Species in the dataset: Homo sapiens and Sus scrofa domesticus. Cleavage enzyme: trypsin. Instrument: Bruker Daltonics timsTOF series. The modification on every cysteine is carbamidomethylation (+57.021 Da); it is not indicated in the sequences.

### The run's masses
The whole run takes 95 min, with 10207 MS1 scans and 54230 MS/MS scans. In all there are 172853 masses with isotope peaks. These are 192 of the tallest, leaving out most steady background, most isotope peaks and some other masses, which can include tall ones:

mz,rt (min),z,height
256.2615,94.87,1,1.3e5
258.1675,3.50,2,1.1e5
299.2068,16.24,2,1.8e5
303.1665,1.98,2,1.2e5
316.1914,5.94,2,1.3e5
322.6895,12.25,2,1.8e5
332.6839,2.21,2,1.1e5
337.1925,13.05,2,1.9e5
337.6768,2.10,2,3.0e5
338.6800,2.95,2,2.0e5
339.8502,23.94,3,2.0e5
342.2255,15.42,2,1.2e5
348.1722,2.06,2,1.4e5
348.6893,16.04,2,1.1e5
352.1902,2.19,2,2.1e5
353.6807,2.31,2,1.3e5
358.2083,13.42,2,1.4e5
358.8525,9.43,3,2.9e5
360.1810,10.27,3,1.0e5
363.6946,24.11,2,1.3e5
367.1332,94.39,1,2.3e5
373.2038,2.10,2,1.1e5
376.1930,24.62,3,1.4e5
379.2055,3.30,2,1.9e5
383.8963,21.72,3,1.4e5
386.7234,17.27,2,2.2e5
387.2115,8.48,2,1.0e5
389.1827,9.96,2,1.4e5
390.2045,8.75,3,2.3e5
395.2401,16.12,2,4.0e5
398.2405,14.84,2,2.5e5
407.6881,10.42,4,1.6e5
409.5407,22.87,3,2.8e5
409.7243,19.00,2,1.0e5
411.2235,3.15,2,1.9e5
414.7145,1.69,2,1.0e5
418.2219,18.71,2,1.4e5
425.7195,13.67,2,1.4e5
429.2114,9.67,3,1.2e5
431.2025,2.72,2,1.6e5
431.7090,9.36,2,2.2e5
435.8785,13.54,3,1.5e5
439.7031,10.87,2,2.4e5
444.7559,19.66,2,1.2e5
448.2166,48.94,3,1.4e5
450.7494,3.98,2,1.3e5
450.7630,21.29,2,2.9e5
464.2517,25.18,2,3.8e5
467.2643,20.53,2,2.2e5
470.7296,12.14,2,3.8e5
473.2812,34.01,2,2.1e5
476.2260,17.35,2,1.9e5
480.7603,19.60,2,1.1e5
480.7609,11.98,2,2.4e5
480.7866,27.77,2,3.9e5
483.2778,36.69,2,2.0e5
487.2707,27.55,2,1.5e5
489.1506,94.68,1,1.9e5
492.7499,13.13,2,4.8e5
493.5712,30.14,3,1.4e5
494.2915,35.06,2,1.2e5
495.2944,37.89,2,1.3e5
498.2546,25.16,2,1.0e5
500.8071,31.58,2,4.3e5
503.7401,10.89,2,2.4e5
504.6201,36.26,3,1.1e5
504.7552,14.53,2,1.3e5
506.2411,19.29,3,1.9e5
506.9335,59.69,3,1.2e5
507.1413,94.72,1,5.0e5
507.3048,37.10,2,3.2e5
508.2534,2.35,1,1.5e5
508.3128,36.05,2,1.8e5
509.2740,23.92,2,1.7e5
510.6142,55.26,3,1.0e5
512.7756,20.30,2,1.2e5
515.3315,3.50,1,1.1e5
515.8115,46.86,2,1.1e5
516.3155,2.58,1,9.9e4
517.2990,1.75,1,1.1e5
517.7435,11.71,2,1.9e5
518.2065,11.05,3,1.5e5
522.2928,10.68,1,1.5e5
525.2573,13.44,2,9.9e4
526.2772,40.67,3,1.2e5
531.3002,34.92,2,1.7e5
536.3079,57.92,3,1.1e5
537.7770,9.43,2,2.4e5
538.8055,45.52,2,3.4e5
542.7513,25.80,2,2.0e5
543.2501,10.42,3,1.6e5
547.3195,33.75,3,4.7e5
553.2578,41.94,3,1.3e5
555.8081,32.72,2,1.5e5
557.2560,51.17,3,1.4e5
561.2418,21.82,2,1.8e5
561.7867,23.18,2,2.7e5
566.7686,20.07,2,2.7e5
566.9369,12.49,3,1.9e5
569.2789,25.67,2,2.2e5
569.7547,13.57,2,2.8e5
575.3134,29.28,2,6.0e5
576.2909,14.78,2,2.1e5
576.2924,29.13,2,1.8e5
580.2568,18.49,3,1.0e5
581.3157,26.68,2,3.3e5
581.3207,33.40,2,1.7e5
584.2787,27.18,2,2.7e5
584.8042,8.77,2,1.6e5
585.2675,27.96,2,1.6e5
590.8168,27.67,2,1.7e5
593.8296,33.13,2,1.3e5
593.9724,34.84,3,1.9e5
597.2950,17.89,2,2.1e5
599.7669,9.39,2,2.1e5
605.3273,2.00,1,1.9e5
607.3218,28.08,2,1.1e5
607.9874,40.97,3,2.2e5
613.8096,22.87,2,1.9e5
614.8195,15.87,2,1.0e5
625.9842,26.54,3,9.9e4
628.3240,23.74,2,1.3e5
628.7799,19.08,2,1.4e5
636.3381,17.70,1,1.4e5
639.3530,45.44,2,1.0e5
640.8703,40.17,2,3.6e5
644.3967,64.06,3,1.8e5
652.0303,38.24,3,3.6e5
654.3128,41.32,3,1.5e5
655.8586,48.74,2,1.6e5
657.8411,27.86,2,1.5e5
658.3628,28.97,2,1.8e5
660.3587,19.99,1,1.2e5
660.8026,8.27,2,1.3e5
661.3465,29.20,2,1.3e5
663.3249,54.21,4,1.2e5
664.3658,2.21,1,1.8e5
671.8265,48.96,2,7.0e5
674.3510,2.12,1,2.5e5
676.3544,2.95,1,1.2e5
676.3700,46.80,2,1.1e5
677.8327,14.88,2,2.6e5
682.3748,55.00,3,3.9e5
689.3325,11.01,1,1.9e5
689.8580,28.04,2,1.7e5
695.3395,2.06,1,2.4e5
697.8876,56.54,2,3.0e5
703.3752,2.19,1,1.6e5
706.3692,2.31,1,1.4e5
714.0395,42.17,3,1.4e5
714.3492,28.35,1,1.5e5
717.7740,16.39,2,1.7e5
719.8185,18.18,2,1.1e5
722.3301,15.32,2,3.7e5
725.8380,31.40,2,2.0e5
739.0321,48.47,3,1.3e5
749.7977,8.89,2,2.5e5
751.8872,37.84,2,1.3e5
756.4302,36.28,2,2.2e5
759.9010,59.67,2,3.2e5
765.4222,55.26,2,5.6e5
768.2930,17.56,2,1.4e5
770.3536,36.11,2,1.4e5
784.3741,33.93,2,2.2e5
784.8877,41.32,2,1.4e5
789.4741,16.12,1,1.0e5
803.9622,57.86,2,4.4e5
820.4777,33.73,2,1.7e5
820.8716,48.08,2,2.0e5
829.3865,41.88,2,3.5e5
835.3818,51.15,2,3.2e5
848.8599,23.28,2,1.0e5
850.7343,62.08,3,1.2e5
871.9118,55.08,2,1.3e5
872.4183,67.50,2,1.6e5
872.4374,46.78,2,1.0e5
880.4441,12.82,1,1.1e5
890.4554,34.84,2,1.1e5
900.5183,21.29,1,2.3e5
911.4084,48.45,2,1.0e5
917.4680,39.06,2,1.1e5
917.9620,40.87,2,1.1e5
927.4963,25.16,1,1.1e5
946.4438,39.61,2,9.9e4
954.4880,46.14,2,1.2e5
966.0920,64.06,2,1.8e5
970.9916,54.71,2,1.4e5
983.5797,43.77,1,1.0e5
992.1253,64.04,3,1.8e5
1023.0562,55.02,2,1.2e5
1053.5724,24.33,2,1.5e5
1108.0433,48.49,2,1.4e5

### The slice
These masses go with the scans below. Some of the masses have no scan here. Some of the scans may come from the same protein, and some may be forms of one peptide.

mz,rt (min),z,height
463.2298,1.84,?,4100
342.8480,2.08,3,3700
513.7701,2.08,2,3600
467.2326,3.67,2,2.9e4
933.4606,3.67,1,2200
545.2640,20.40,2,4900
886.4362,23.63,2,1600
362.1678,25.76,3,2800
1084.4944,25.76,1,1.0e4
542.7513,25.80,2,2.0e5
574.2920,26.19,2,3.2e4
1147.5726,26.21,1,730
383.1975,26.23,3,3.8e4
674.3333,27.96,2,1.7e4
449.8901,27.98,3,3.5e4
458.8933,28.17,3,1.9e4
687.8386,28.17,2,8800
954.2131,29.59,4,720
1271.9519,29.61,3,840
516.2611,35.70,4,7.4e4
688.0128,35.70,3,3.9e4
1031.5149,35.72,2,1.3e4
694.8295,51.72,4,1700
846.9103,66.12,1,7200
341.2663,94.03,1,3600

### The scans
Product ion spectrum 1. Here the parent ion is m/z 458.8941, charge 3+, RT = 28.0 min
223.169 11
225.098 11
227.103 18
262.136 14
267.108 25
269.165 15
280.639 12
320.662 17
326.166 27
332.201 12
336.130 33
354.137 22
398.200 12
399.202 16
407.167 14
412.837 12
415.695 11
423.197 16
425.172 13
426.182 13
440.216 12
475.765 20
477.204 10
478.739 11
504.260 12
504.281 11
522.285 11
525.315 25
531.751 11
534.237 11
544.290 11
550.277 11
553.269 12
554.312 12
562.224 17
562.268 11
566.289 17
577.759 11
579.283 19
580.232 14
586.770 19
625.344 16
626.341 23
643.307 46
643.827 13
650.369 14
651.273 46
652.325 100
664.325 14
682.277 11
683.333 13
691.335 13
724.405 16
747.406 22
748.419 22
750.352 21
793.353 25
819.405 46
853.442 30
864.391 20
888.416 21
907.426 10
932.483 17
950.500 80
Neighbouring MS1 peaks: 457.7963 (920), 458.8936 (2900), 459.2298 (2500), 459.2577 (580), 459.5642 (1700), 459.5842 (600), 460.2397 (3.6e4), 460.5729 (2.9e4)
Peaks accounted for: 269.17 y2 +HL | 398.20 y3 +E | 625.34 y5 +NI | 724.41 y6 +V | 853.44 y7 +E | 950.50 y8 +P | 544.29 y9^2+ +H | 652.33 y11^2+ +ES | 425.17 b4 | 651.27 b6 +PE | 750.35 b7 +V | 864.39 b8 +N | 932.48 y8-H2O | 579.28 y10-NH3^2+ | 643.31 y11-H2O^2+ | 407.17 b4-H2O | 440.22 int. PEVN
Match: AESHPEVNIEHL
ID confidence: 0.99
Protein: Mucin-5AC (MUC5AC, P98088)

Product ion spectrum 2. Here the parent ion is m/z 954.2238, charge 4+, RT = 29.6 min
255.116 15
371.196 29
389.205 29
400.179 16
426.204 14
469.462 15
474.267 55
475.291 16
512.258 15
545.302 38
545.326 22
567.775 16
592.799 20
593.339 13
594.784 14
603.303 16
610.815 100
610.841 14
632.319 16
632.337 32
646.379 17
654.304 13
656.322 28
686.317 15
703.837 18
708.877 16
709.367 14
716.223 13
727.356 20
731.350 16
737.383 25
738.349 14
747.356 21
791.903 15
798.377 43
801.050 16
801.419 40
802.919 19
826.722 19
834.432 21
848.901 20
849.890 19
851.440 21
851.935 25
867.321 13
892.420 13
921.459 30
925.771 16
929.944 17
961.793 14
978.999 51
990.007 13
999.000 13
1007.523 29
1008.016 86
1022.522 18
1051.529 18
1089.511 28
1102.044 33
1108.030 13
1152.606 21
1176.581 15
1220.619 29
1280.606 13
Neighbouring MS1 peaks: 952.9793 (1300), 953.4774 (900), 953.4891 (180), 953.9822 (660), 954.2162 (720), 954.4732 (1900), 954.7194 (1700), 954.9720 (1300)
Peaks accounted for: 474.27 y4 | 545.30 y5 +A | 632.34 y6 +S | 834.43 y8 +TT | 921.46 y9 +S | 1022.52 y10 +T | 1220.62 y12 +PT | 610.82 y12^2+ | 708.88 y14^2+ +PV | 851.44 y17^2+ +TPS | 979.00 y20^2+ +PGT | 1007.52 y21^2+ +G | 389.21 b4 | 791.90 y16-H2O^2+ | 999.00 y21-NH3^2+ | 371.20 b4-H2O | 656.32 b7-H2O | 851.94 y17^2+ isotope
Match: TTSVPTSSTTSTATTSTTSGPGTTPSPVPTTSTTSAPTTR
ID confidence: 0.90
Protein: Mucin-5AC (MUC5AC, P98088)

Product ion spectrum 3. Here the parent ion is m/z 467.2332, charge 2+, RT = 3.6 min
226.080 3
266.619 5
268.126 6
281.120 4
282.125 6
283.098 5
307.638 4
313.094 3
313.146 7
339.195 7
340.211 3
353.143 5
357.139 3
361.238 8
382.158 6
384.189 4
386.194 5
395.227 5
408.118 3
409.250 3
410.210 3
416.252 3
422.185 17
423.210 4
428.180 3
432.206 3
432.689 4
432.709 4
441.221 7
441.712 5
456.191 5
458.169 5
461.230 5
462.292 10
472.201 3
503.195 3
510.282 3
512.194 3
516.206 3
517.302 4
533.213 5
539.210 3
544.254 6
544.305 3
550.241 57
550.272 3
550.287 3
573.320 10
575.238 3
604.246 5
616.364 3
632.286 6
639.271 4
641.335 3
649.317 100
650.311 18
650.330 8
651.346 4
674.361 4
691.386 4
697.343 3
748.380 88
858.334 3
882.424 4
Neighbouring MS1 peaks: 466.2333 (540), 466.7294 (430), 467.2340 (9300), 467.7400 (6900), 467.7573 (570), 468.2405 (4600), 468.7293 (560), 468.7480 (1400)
Peaks accounted for: 422.19 y3 +CSR | 550.24 y4 +Q | 649.32 y5 +V | 748.38 y6 +V | 533.21 y4-NH3 | 266.62 y4-H2O^2+ | 632.29 y5-NH3 | 268.13 b3-NH3
Match: GQVVQCSR
ID confidence: 0.98
Protein: Mucin-5AC (MUC5AC, P98088)

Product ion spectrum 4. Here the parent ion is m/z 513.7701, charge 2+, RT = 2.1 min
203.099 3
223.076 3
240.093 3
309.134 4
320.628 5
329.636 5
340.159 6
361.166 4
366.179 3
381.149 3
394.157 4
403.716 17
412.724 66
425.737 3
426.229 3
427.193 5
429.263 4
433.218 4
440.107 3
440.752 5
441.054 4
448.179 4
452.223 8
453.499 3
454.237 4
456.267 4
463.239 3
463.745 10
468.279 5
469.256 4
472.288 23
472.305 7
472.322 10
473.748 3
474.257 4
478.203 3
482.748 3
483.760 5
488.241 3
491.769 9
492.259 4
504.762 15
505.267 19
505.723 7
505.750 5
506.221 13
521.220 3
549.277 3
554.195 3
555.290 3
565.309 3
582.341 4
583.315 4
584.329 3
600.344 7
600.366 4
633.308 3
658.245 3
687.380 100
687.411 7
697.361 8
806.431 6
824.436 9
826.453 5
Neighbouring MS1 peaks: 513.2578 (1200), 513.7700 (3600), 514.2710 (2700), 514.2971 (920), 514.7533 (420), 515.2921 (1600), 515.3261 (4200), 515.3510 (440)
Peaks accounted for: 472.29 y4 | 600.34 y5 +Q | 687.38 y6 +S | 824.44 y7 +H | 412.72 y7^2+ | 463.24 y8^2+ +T | 203.10 b2 +TT | 340.16 b3 +H | 427.19 b4 +S | 582.34 y5-H2O | 583.32 y5-NH3 | 806.43 y7-H2O | 403.72 y7-H2O^2+ | 454.24 y8-H2O^2+ | 504.76 prec-H2O^2+ | 505.27 prec-H2O^2+ isotope
Match: TTHSQPVTR
ID confidence: 0.99
Protein: Mucin-5AC (MUC5AC, P98088)

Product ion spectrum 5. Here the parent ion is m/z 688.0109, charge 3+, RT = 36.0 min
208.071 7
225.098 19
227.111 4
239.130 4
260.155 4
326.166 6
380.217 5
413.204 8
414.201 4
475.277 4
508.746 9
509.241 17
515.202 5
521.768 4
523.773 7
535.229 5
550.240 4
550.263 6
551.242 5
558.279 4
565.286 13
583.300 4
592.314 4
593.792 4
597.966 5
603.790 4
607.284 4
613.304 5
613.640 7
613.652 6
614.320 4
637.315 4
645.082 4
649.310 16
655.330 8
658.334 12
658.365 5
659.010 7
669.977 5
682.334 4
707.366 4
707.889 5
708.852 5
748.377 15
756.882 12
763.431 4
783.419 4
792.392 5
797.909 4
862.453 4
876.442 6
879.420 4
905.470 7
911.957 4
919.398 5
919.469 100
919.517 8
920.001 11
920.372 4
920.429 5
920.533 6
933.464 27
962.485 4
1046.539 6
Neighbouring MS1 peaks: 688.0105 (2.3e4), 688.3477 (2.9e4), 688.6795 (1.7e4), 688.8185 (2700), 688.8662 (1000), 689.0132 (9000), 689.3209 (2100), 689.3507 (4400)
Against scan 3, this peptide measures about 1128.56 Da heavier. Shared peaks include that scan's y4, y5 and y6.
Peaks accounted for: 550.24 y4 | 649.31 y5 +V | 748.38 y6 +V | 876.44 y7 +Q | 933.46 y8 +G | 1046.54 y9 +L | 523.77 y9^2+ | 592.31 y10^2+ +H | 919.47 y16^2+ | 225.10 b2 +SH | 550.26 b5 +PEV | 879.42 b8 +SIE | 508.75 b9^2+ +H | 565.29 b10^2+ +L | 593.79 b11^2+ +G | 707.37 b13^2+ +QV | 756.88 b14^2+ +V | 583.30 y10-H2O^2+ | 797.91 y14-NH3^2+ | 682.33 prec-NH3^3+ | 413.20 int. PEVS | 655.33 int. PEVSIE
Match: SHPEVSIEHLGQVVQCSR
ID confidence: 0.99
Protein: Mucin-5AC (MUC5AC, P98088)

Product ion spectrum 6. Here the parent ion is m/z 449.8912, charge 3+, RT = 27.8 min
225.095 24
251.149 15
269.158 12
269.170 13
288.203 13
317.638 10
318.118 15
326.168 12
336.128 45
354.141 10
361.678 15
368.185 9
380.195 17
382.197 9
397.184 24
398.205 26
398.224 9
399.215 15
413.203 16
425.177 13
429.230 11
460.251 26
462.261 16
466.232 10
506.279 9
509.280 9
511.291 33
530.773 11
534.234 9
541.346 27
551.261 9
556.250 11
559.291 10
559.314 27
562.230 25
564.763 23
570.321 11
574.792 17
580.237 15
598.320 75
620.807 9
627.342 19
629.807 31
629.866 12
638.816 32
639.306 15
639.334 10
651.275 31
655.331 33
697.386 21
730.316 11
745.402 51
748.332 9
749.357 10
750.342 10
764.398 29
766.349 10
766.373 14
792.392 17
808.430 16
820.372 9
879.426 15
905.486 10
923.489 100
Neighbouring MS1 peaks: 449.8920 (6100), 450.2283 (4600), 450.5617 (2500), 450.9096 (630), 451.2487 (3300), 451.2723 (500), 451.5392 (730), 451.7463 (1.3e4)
Peaks accounted for: 269.16 y2 +HL | 398.21 y3 +E | 511.29 y4 +I | 598.32 y5 +S | 697.39 y6 +V | 923.49 y8 +PE | 530.77 y9^2+ +H | 638.82 y11^2+ +ES | 425.18 b4 | 651.28 b6 +PE | 750.34 b7 +V | 251.15 y2-H2O | 380.20 y3-H2O | 808.43 y7-H2O | 905.49 y8-H2O | 629.81 y11-H2O^2+ | 397.18 a4 | 336.13 int. ESH-H2O | 354.14 int. ESH | 413.20 int. PEVS | 655.33 int. PEVSIE
Match: AESHPEVSIEHL
ID confidence: 0.99
Protein: Mucin-5AC (MUC5AC, P98088)

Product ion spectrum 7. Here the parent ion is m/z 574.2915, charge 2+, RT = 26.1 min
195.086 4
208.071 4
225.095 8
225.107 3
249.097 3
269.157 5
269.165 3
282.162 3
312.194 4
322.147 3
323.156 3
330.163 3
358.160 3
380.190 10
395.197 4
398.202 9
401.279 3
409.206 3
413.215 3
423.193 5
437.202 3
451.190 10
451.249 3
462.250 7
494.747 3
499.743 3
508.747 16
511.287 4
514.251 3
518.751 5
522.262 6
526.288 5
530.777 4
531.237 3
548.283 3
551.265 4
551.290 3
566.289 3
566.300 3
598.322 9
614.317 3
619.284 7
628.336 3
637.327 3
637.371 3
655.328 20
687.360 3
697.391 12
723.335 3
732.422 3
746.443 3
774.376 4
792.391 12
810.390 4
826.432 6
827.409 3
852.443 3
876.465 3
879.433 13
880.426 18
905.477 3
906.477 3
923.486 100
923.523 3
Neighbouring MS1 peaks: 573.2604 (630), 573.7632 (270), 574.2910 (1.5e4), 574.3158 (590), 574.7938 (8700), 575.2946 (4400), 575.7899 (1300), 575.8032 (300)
Against scan 6, this peptide measures about 200.08 Da lighter. Shared peaks include that scan's y2, y3, y4, y5, y6, y8 and y9^2+. Moved by the same mass: scan 6's b4 to 225.10 (b2 here), b6 to 451.19 (b4 here).
Peaks accounted for: 269.17 y2 +HL | 398.20 y3 +E | 511.29 y4 +I | 598.32 y5 +S | 697.39 y6 +V | 826.43 y7 +E | 923.49 y8 +P | 462.25 y8^2+ | 530.78 y9^2+ +H | 225.10 b2 +SH | 322.15 b3 +P | 451.19 b4 +E | 879.43 b8 | 508.75 b9^2+ +H | 380.19 y3-H2O | 905.48 y8-H2O | 619.28 b6-H2O | 499.74 b9-H2O^2+ | 526.29 int. PEVSI | 655.33 int. PEVSIE | 906.48 y8-H2O isotope
Match: SHPEVSIEHL
ID confidence: 0.99
Protein: Mucin-5AC (MUC5AC, P98088)

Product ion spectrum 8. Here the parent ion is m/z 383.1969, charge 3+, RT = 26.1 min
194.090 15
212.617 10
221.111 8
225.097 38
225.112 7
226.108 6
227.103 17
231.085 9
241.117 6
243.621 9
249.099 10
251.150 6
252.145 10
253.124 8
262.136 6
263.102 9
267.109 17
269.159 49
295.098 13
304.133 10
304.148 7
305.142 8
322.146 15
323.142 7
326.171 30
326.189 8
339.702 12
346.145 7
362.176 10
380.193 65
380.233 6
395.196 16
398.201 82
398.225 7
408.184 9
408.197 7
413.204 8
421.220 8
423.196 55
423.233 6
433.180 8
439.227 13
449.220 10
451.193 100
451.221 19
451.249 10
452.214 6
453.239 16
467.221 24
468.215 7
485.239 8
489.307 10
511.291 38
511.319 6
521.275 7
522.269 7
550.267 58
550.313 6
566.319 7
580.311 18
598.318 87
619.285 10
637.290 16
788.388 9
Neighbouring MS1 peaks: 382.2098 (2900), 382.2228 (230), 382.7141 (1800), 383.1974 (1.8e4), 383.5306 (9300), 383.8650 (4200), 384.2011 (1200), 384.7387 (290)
The same neutral mass as scan 7, at another charge and at about the same time. The peaks in common include scan 7's b2, b3, b4, y2, y3, y4 and y5.
Peaks accounted for: 269.16 y2 +HL | 398.20 y3 +E | 511.29 y4 +I | 598.32 y5 +S | 225.10 b2 +SH | 322.15 b3 +P | 451.19 b4 +E | 550.27 b5 +V | 637.29 b6 +S | 251.15 y2-H2O | 380.19 y3-H2O | 580.31 y5-H2O | 453.24 y8-H2O^2+ | 433.18 b4-H2O | 619.29 b6-H2O | 423.20 a4 | 522.27 a5 | 227.10 int. PE | 249.10 int. EH-H2O | 267.11 int. EH | 326.17 int. PEV | 413.20 int. PEVS | 467.22 int. SIEH
Match: SHPEVSIEHL
ID confidence: 0.99
Protein: Mucin-5AC (MUC5AC, P98088)

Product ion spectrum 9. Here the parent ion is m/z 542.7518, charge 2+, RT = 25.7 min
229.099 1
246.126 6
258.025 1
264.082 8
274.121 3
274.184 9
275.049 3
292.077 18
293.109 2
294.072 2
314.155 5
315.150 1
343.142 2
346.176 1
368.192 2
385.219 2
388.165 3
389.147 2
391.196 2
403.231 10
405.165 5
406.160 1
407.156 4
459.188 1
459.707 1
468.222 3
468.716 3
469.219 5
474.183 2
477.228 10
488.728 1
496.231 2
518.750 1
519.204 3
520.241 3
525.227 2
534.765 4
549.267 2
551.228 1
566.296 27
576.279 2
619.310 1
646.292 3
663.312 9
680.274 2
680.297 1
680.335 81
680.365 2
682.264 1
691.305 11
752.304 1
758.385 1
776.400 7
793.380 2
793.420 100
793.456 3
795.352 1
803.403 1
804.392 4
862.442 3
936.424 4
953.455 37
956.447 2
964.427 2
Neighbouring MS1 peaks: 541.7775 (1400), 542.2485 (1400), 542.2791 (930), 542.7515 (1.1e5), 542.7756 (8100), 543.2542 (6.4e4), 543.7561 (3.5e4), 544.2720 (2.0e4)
Peaks accounted for: 274.18 y2 +VR | 403.23 y3 +E | 566.30 y4 +Y | 680.34 y5 +N | 793.42 y6 +L | 953.46 y7 +C | 477.23 y7^2+ | 292.08 b2 +MC | 405.17 b3 +L | 519.20 b4 +N | 682.26 b5 +Y | 385.22 y3-H2O | 549.27 y4-NH3 | 663.31 y5-NH3 | 776.40 y6-NH3 | 936.42 y7-NH3 | 468.22 y7-H2O^2+ | 468.72 y7-NH3^2+ | 264.08 a2 | 246.13 int. CL-CO | 274.12 int. CL | 388.17 int. CLN | 389.15 int. NYE-H2O | 391.20 int. LNY | 407.16 int. NYE | 520.24 int. LNYE | 551.23 int. CLNY
Match: MCLNYEVR
ID confidence: 0.99
Protein: Mucin-5AC (MUC5AC, P98088)

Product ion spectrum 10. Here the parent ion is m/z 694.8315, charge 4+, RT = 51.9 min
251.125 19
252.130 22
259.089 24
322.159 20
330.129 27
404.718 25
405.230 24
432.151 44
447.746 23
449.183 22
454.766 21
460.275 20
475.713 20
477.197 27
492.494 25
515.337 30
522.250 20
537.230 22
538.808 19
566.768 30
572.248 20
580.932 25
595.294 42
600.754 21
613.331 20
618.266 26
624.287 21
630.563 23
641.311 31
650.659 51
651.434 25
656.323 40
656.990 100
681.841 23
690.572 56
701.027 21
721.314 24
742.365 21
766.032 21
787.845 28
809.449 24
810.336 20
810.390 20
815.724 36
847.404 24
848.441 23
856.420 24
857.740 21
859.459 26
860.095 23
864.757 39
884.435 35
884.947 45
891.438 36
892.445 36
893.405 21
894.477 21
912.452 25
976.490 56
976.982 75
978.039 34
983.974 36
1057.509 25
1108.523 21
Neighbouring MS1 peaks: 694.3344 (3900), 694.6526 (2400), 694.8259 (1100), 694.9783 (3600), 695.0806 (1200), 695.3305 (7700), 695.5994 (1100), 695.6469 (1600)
Peaks accounted for: 515.34 y4 | 894.48 y7 +TYN[Deamidated] | 447.75 y7^2+ | 884.95 y16^2+ | 976.98 y18^2+ +PS | 449.18 b3 +WFD | 613.33 y5-NH3 | 681.84 y12-H2O^2+ | 690.57 prec-NH3^4+
Match: WFDIDFPSPGPHGGDKETYN[Deamidated]NIIR
ID confidence: 0.45
Protein: Mucin-5AC (MUC5AC, P98088), if the peptide is right

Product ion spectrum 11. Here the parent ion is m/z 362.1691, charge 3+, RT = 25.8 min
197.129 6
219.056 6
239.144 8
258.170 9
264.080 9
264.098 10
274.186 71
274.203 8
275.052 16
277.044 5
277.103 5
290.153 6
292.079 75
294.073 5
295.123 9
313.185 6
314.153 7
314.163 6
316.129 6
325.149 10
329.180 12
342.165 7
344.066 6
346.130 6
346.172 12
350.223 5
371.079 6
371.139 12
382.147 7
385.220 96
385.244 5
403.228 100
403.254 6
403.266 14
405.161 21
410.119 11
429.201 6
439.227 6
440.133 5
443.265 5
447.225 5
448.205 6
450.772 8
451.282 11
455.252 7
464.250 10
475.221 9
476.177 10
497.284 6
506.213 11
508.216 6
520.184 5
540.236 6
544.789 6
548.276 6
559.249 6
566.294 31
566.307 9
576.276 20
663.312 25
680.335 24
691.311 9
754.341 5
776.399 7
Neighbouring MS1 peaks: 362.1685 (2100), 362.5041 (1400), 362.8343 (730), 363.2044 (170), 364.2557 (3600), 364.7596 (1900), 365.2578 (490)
Same neutral mass as scan 9, in a different charge state and at about the same time. Shared peaks include scan 9's b2, b3, y2, y3, y4 and y5.
Peaks accounted for: 274.19 y2 +VR | 403.23 y3 +E | 566.29 y4 +Y | 680.34 y5 +N | 292.08 b2 +MC | 405.16 b3 +L | 385.22 y3-H2O | 548.28 y4-H2O | 663.31 y5-NH3 | 776.40 y6-NH3 | 264.08 a2
Match: MCLNYEVR
ID confidence: 0.99
Protein: Mucin-5AC (MUC5AC, P98088)

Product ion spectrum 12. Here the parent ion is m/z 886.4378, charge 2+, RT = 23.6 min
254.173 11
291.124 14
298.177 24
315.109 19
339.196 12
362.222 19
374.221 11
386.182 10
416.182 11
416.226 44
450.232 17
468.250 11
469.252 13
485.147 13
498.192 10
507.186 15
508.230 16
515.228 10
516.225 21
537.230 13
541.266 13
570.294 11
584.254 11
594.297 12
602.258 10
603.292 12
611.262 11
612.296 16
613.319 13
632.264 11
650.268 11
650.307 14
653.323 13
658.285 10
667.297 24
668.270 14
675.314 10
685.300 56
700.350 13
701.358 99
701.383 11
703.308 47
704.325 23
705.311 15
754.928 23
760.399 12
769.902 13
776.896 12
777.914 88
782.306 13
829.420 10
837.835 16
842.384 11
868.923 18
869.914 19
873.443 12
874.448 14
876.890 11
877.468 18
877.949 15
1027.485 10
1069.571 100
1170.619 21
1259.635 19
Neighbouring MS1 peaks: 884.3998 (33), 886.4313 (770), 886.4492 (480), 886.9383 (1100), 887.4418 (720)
Peaks accounted for: 416.23 y4 | 701.36 y7 +PST | 873.44 y9 +TA | 1069.57 y11 +PV | 1170.62 y12 +T | 777.91 y16^2+ | 315.11 b3 +GCP | 515.23 b5 +VT | 602.26 b6 +S | 703.31 b7 +T | 584.25 b6-H2O | 685.30 b7-H2O | 675.31 a7 | 298.18 int. PVT | 874.45 y9 isotope
Match: GCPVTSTPVTAPSTPSGR
ID confidence: 0.90
Protein: Mucin-5AC (MUC5AC, P98088)

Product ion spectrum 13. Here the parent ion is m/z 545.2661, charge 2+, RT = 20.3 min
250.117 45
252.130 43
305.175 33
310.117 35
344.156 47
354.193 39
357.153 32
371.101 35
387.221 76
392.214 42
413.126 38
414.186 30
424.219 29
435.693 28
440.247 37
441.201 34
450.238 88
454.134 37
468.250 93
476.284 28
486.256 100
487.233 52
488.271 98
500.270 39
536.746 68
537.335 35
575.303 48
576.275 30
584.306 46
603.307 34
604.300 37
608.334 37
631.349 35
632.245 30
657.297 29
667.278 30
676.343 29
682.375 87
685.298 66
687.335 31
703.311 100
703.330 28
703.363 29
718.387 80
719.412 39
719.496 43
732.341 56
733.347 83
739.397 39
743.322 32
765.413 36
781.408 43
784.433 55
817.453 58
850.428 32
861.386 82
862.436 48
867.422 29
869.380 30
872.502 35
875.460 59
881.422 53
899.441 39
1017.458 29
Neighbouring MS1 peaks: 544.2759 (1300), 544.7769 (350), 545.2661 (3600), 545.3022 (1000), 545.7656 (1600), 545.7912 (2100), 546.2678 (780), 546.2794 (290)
Against scan 12, this peptide measures about 682.34 Da lighter. Recurring here: scan 12's b7. Moved by the same mass: that scan's y11 to 387.22 (y4 here), y12 to 488.27 (y5 here).
Peaks accounted for: 387.22 y4 | 488.27 y5 +T | 575.30 y6 +S | 676.34 y7 +T | 414.19 b4 | 703.31 b7 +TST | 899.44 b9 +PV | 685.30 b7-H2O | 881.42 b9-H2O | 536.75 prec-NH3^2+ | 486.26 int. PVTST
Match: GCPVTSTPVTA
ID confidence: 0.99
Protein: Mucin-5AC (MUC5AC, P98088)

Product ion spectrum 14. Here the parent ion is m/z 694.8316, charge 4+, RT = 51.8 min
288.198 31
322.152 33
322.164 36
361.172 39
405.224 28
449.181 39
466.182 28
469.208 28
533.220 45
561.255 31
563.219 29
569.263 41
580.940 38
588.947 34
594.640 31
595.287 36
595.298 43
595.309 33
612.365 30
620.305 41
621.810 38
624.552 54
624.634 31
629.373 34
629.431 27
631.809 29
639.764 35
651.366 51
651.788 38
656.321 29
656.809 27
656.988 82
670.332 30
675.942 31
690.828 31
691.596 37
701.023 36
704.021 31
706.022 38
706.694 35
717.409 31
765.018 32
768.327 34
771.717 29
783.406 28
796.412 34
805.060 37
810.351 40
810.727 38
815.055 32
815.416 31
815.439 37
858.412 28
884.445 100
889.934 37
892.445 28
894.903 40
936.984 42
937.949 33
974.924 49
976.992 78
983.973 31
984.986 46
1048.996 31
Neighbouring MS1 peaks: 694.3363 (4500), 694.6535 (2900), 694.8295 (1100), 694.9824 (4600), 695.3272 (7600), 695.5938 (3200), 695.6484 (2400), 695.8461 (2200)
Peaks accounted for: 288.20 y2 +IR | 629.37 y5 +NNI | 884.45 y16^2+ | 449.18 b3 +WFD
Match: WFDIDFPSPGPHGGDKETYNNIIR isolated at M+1
ID confidence: 0.30
Protein: Mucin-5AC (MUC5AC, P98088), if the peptide is right

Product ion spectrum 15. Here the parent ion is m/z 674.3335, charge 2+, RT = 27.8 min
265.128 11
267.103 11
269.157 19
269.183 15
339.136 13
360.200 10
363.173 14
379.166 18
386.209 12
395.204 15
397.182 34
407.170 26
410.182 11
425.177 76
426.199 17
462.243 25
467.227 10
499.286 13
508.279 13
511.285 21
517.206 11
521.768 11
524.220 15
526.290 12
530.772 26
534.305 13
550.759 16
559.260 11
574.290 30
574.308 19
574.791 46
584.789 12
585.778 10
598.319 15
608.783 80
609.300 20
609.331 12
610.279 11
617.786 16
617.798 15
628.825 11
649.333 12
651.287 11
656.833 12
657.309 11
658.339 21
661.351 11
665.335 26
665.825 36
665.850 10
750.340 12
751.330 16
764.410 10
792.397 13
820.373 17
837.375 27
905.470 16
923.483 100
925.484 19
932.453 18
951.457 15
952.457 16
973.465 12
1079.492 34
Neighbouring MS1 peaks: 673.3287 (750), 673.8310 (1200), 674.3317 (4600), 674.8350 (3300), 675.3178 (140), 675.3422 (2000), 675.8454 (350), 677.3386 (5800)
Same neutral mass as scan 6, at another charge and at about the same time. The peaks in common include that scan's b4, b7, y2, y4, y5, y8 and y9^2+.
Peaks accounted for: 269.16 y2 +HL | 511.29 y4 +IE | 598.32 y5 +S | 923.48 y8 +PEV | 462.24 y8^2+ | 530.77 y9^2+ +H | 574.29 y10^2+ +S | 425.18 b4 | 750.34 b7 +PEV | 837.38 b8 +S | 1079.49 b10 +IE | 608.78 b11^2+ +H | 905.47 y8-H2O | 521.77 y9-H2O^2+ | 407.17 b4-H2O | 410.18 b8-H2O^2+ | 932.45 b9-H2O | 397.18 a4 | 665.34 prec-H2O^2+ | 665.83 prec-NH3^2+ | 467.23 int. SIEH | 526.29 int. PEVSI
Match: AESHPEVSIEHL
ID confidence: 0.99
Protein: Mucin-5AC (MUC5AC, P98088)

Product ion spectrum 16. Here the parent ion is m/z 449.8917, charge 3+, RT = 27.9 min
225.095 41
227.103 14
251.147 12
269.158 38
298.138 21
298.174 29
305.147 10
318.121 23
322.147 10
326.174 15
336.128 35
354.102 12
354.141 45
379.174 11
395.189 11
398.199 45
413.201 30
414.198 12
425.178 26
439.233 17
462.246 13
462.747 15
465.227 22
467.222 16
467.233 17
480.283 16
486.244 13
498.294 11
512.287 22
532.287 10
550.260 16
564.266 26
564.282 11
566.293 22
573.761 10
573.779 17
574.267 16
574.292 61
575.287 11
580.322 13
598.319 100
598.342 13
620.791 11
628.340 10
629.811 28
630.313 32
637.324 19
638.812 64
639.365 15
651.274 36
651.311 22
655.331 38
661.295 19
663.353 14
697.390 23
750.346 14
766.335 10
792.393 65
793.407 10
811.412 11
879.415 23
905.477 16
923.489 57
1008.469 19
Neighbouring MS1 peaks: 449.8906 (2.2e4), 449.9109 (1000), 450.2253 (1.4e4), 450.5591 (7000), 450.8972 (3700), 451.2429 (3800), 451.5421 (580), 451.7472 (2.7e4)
The same neutral mass as scan 15, in a different charge state and at about the same time. Recurring here: that scan's b4, b7, y2, y5, y8, y8^2+ and y10^2+.
Peaks accounted for: 269.16 y2 +HL | 398.20 y3 +E | 598.32 y5 +SI | 697.39 y6 +V | 923.49 y8 +PE | 462.25 y8^2+ | 574.29 y10^2+ +SH | 638.81 y11^2+ +E | 425.18 b4 | 651.27 b6 +PE | 750.35 b7 +V | 905.48 y8-H2O | 629.81 y11-H2O^2+ | 336.13 int. ESH-H2O | 354.14 int. ESH | 413.20 int. PEVS | 467.22 int. SIEH | 655.33 int. PEVSIE | 462.75 y8^2+ isotope | 630.31 y11-H2O^2+ isotope
Match: AESHPEVSIEHL
ID confidence: 0.99
Protein: Mucin-5AC (MUC5AC, P98088)

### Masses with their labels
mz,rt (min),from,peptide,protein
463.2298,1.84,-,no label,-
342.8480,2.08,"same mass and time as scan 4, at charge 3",TTHSQPVTR,MUC5AC
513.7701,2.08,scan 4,TTHSQPVTR,MUC5AC
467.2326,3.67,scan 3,GQVVQCSR,MUC5AC
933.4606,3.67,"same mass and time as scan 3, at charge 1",GQVVQCSR,MUC5AC
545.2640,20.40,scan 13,GCPVTSTPVTA,MUC5AC
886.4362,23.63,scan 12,GCPVTSTPVTAPSTPSGR,MUC5AC
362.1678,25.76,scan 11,MCLNYEVR,MUC5AC
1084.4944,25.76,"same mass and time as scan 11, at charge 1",MCLNYEVR,MUC5AC
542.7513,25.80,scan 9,MCLNYEVR,MUC5AC
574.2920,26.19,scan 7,SHPEVSIEHL,MUC5AC
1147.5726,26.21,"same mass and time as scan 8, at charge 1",SHPEVSIEHL,MUC5AC
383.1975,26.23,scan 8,SHPEVSIEHL,MUC5AC
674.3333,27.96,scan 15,AESHPEVSIEHL,MUC5AC
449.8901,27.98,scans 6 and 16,AESHPEVSIEHL,MUC5AC
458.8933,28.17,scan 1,AESHPEVNIEHL,MUC5AC
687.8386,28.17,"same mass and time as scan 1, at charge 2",AESHPEVNIEHL,MUC5AC
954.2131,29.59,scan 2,TTSVPTSSTTSTATTSTTSGPGTTPSPVPTTSTTSAPTTR,MUC5AC
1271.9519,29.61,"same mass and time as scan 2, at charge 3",TTSVPTSSTTSTATTSTTSGPGTTPSPVPTTSTTSAPTTR,MUC5AC
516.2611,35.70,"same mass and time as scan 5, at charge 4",SHPEVSIEHLGQVVQCSR,MUC5AC
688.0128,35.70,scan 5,SHPEVSIEHLGQVVQCSR,MUC5AC
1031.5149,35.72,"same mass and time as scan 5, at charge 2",SHPEVSIEHLGQVVQCSR,MUC5AC
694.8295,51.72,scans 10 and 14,WFDIDFPSPGPHGGDKETYN[Deamidated]NIIR (only a guess),"MUC5AC, if the peptide is right"
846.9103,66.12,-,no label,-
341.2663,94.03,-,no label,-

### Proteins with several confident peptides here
- Scans 1, 2, 3, 4, 5, 6, 7, 8, 9, 11, 12, 13, 15 and 16: 10 peptides of Mucin-5AC (MUC5AC, P98088). These scans cover residues 1796-1813, 1830-1837, 2219-2236, 2860-2899, 3212-3220, 3273-3284 and 4678-4689 of its 5654 residues. Scans 10 and 14 may belong here too.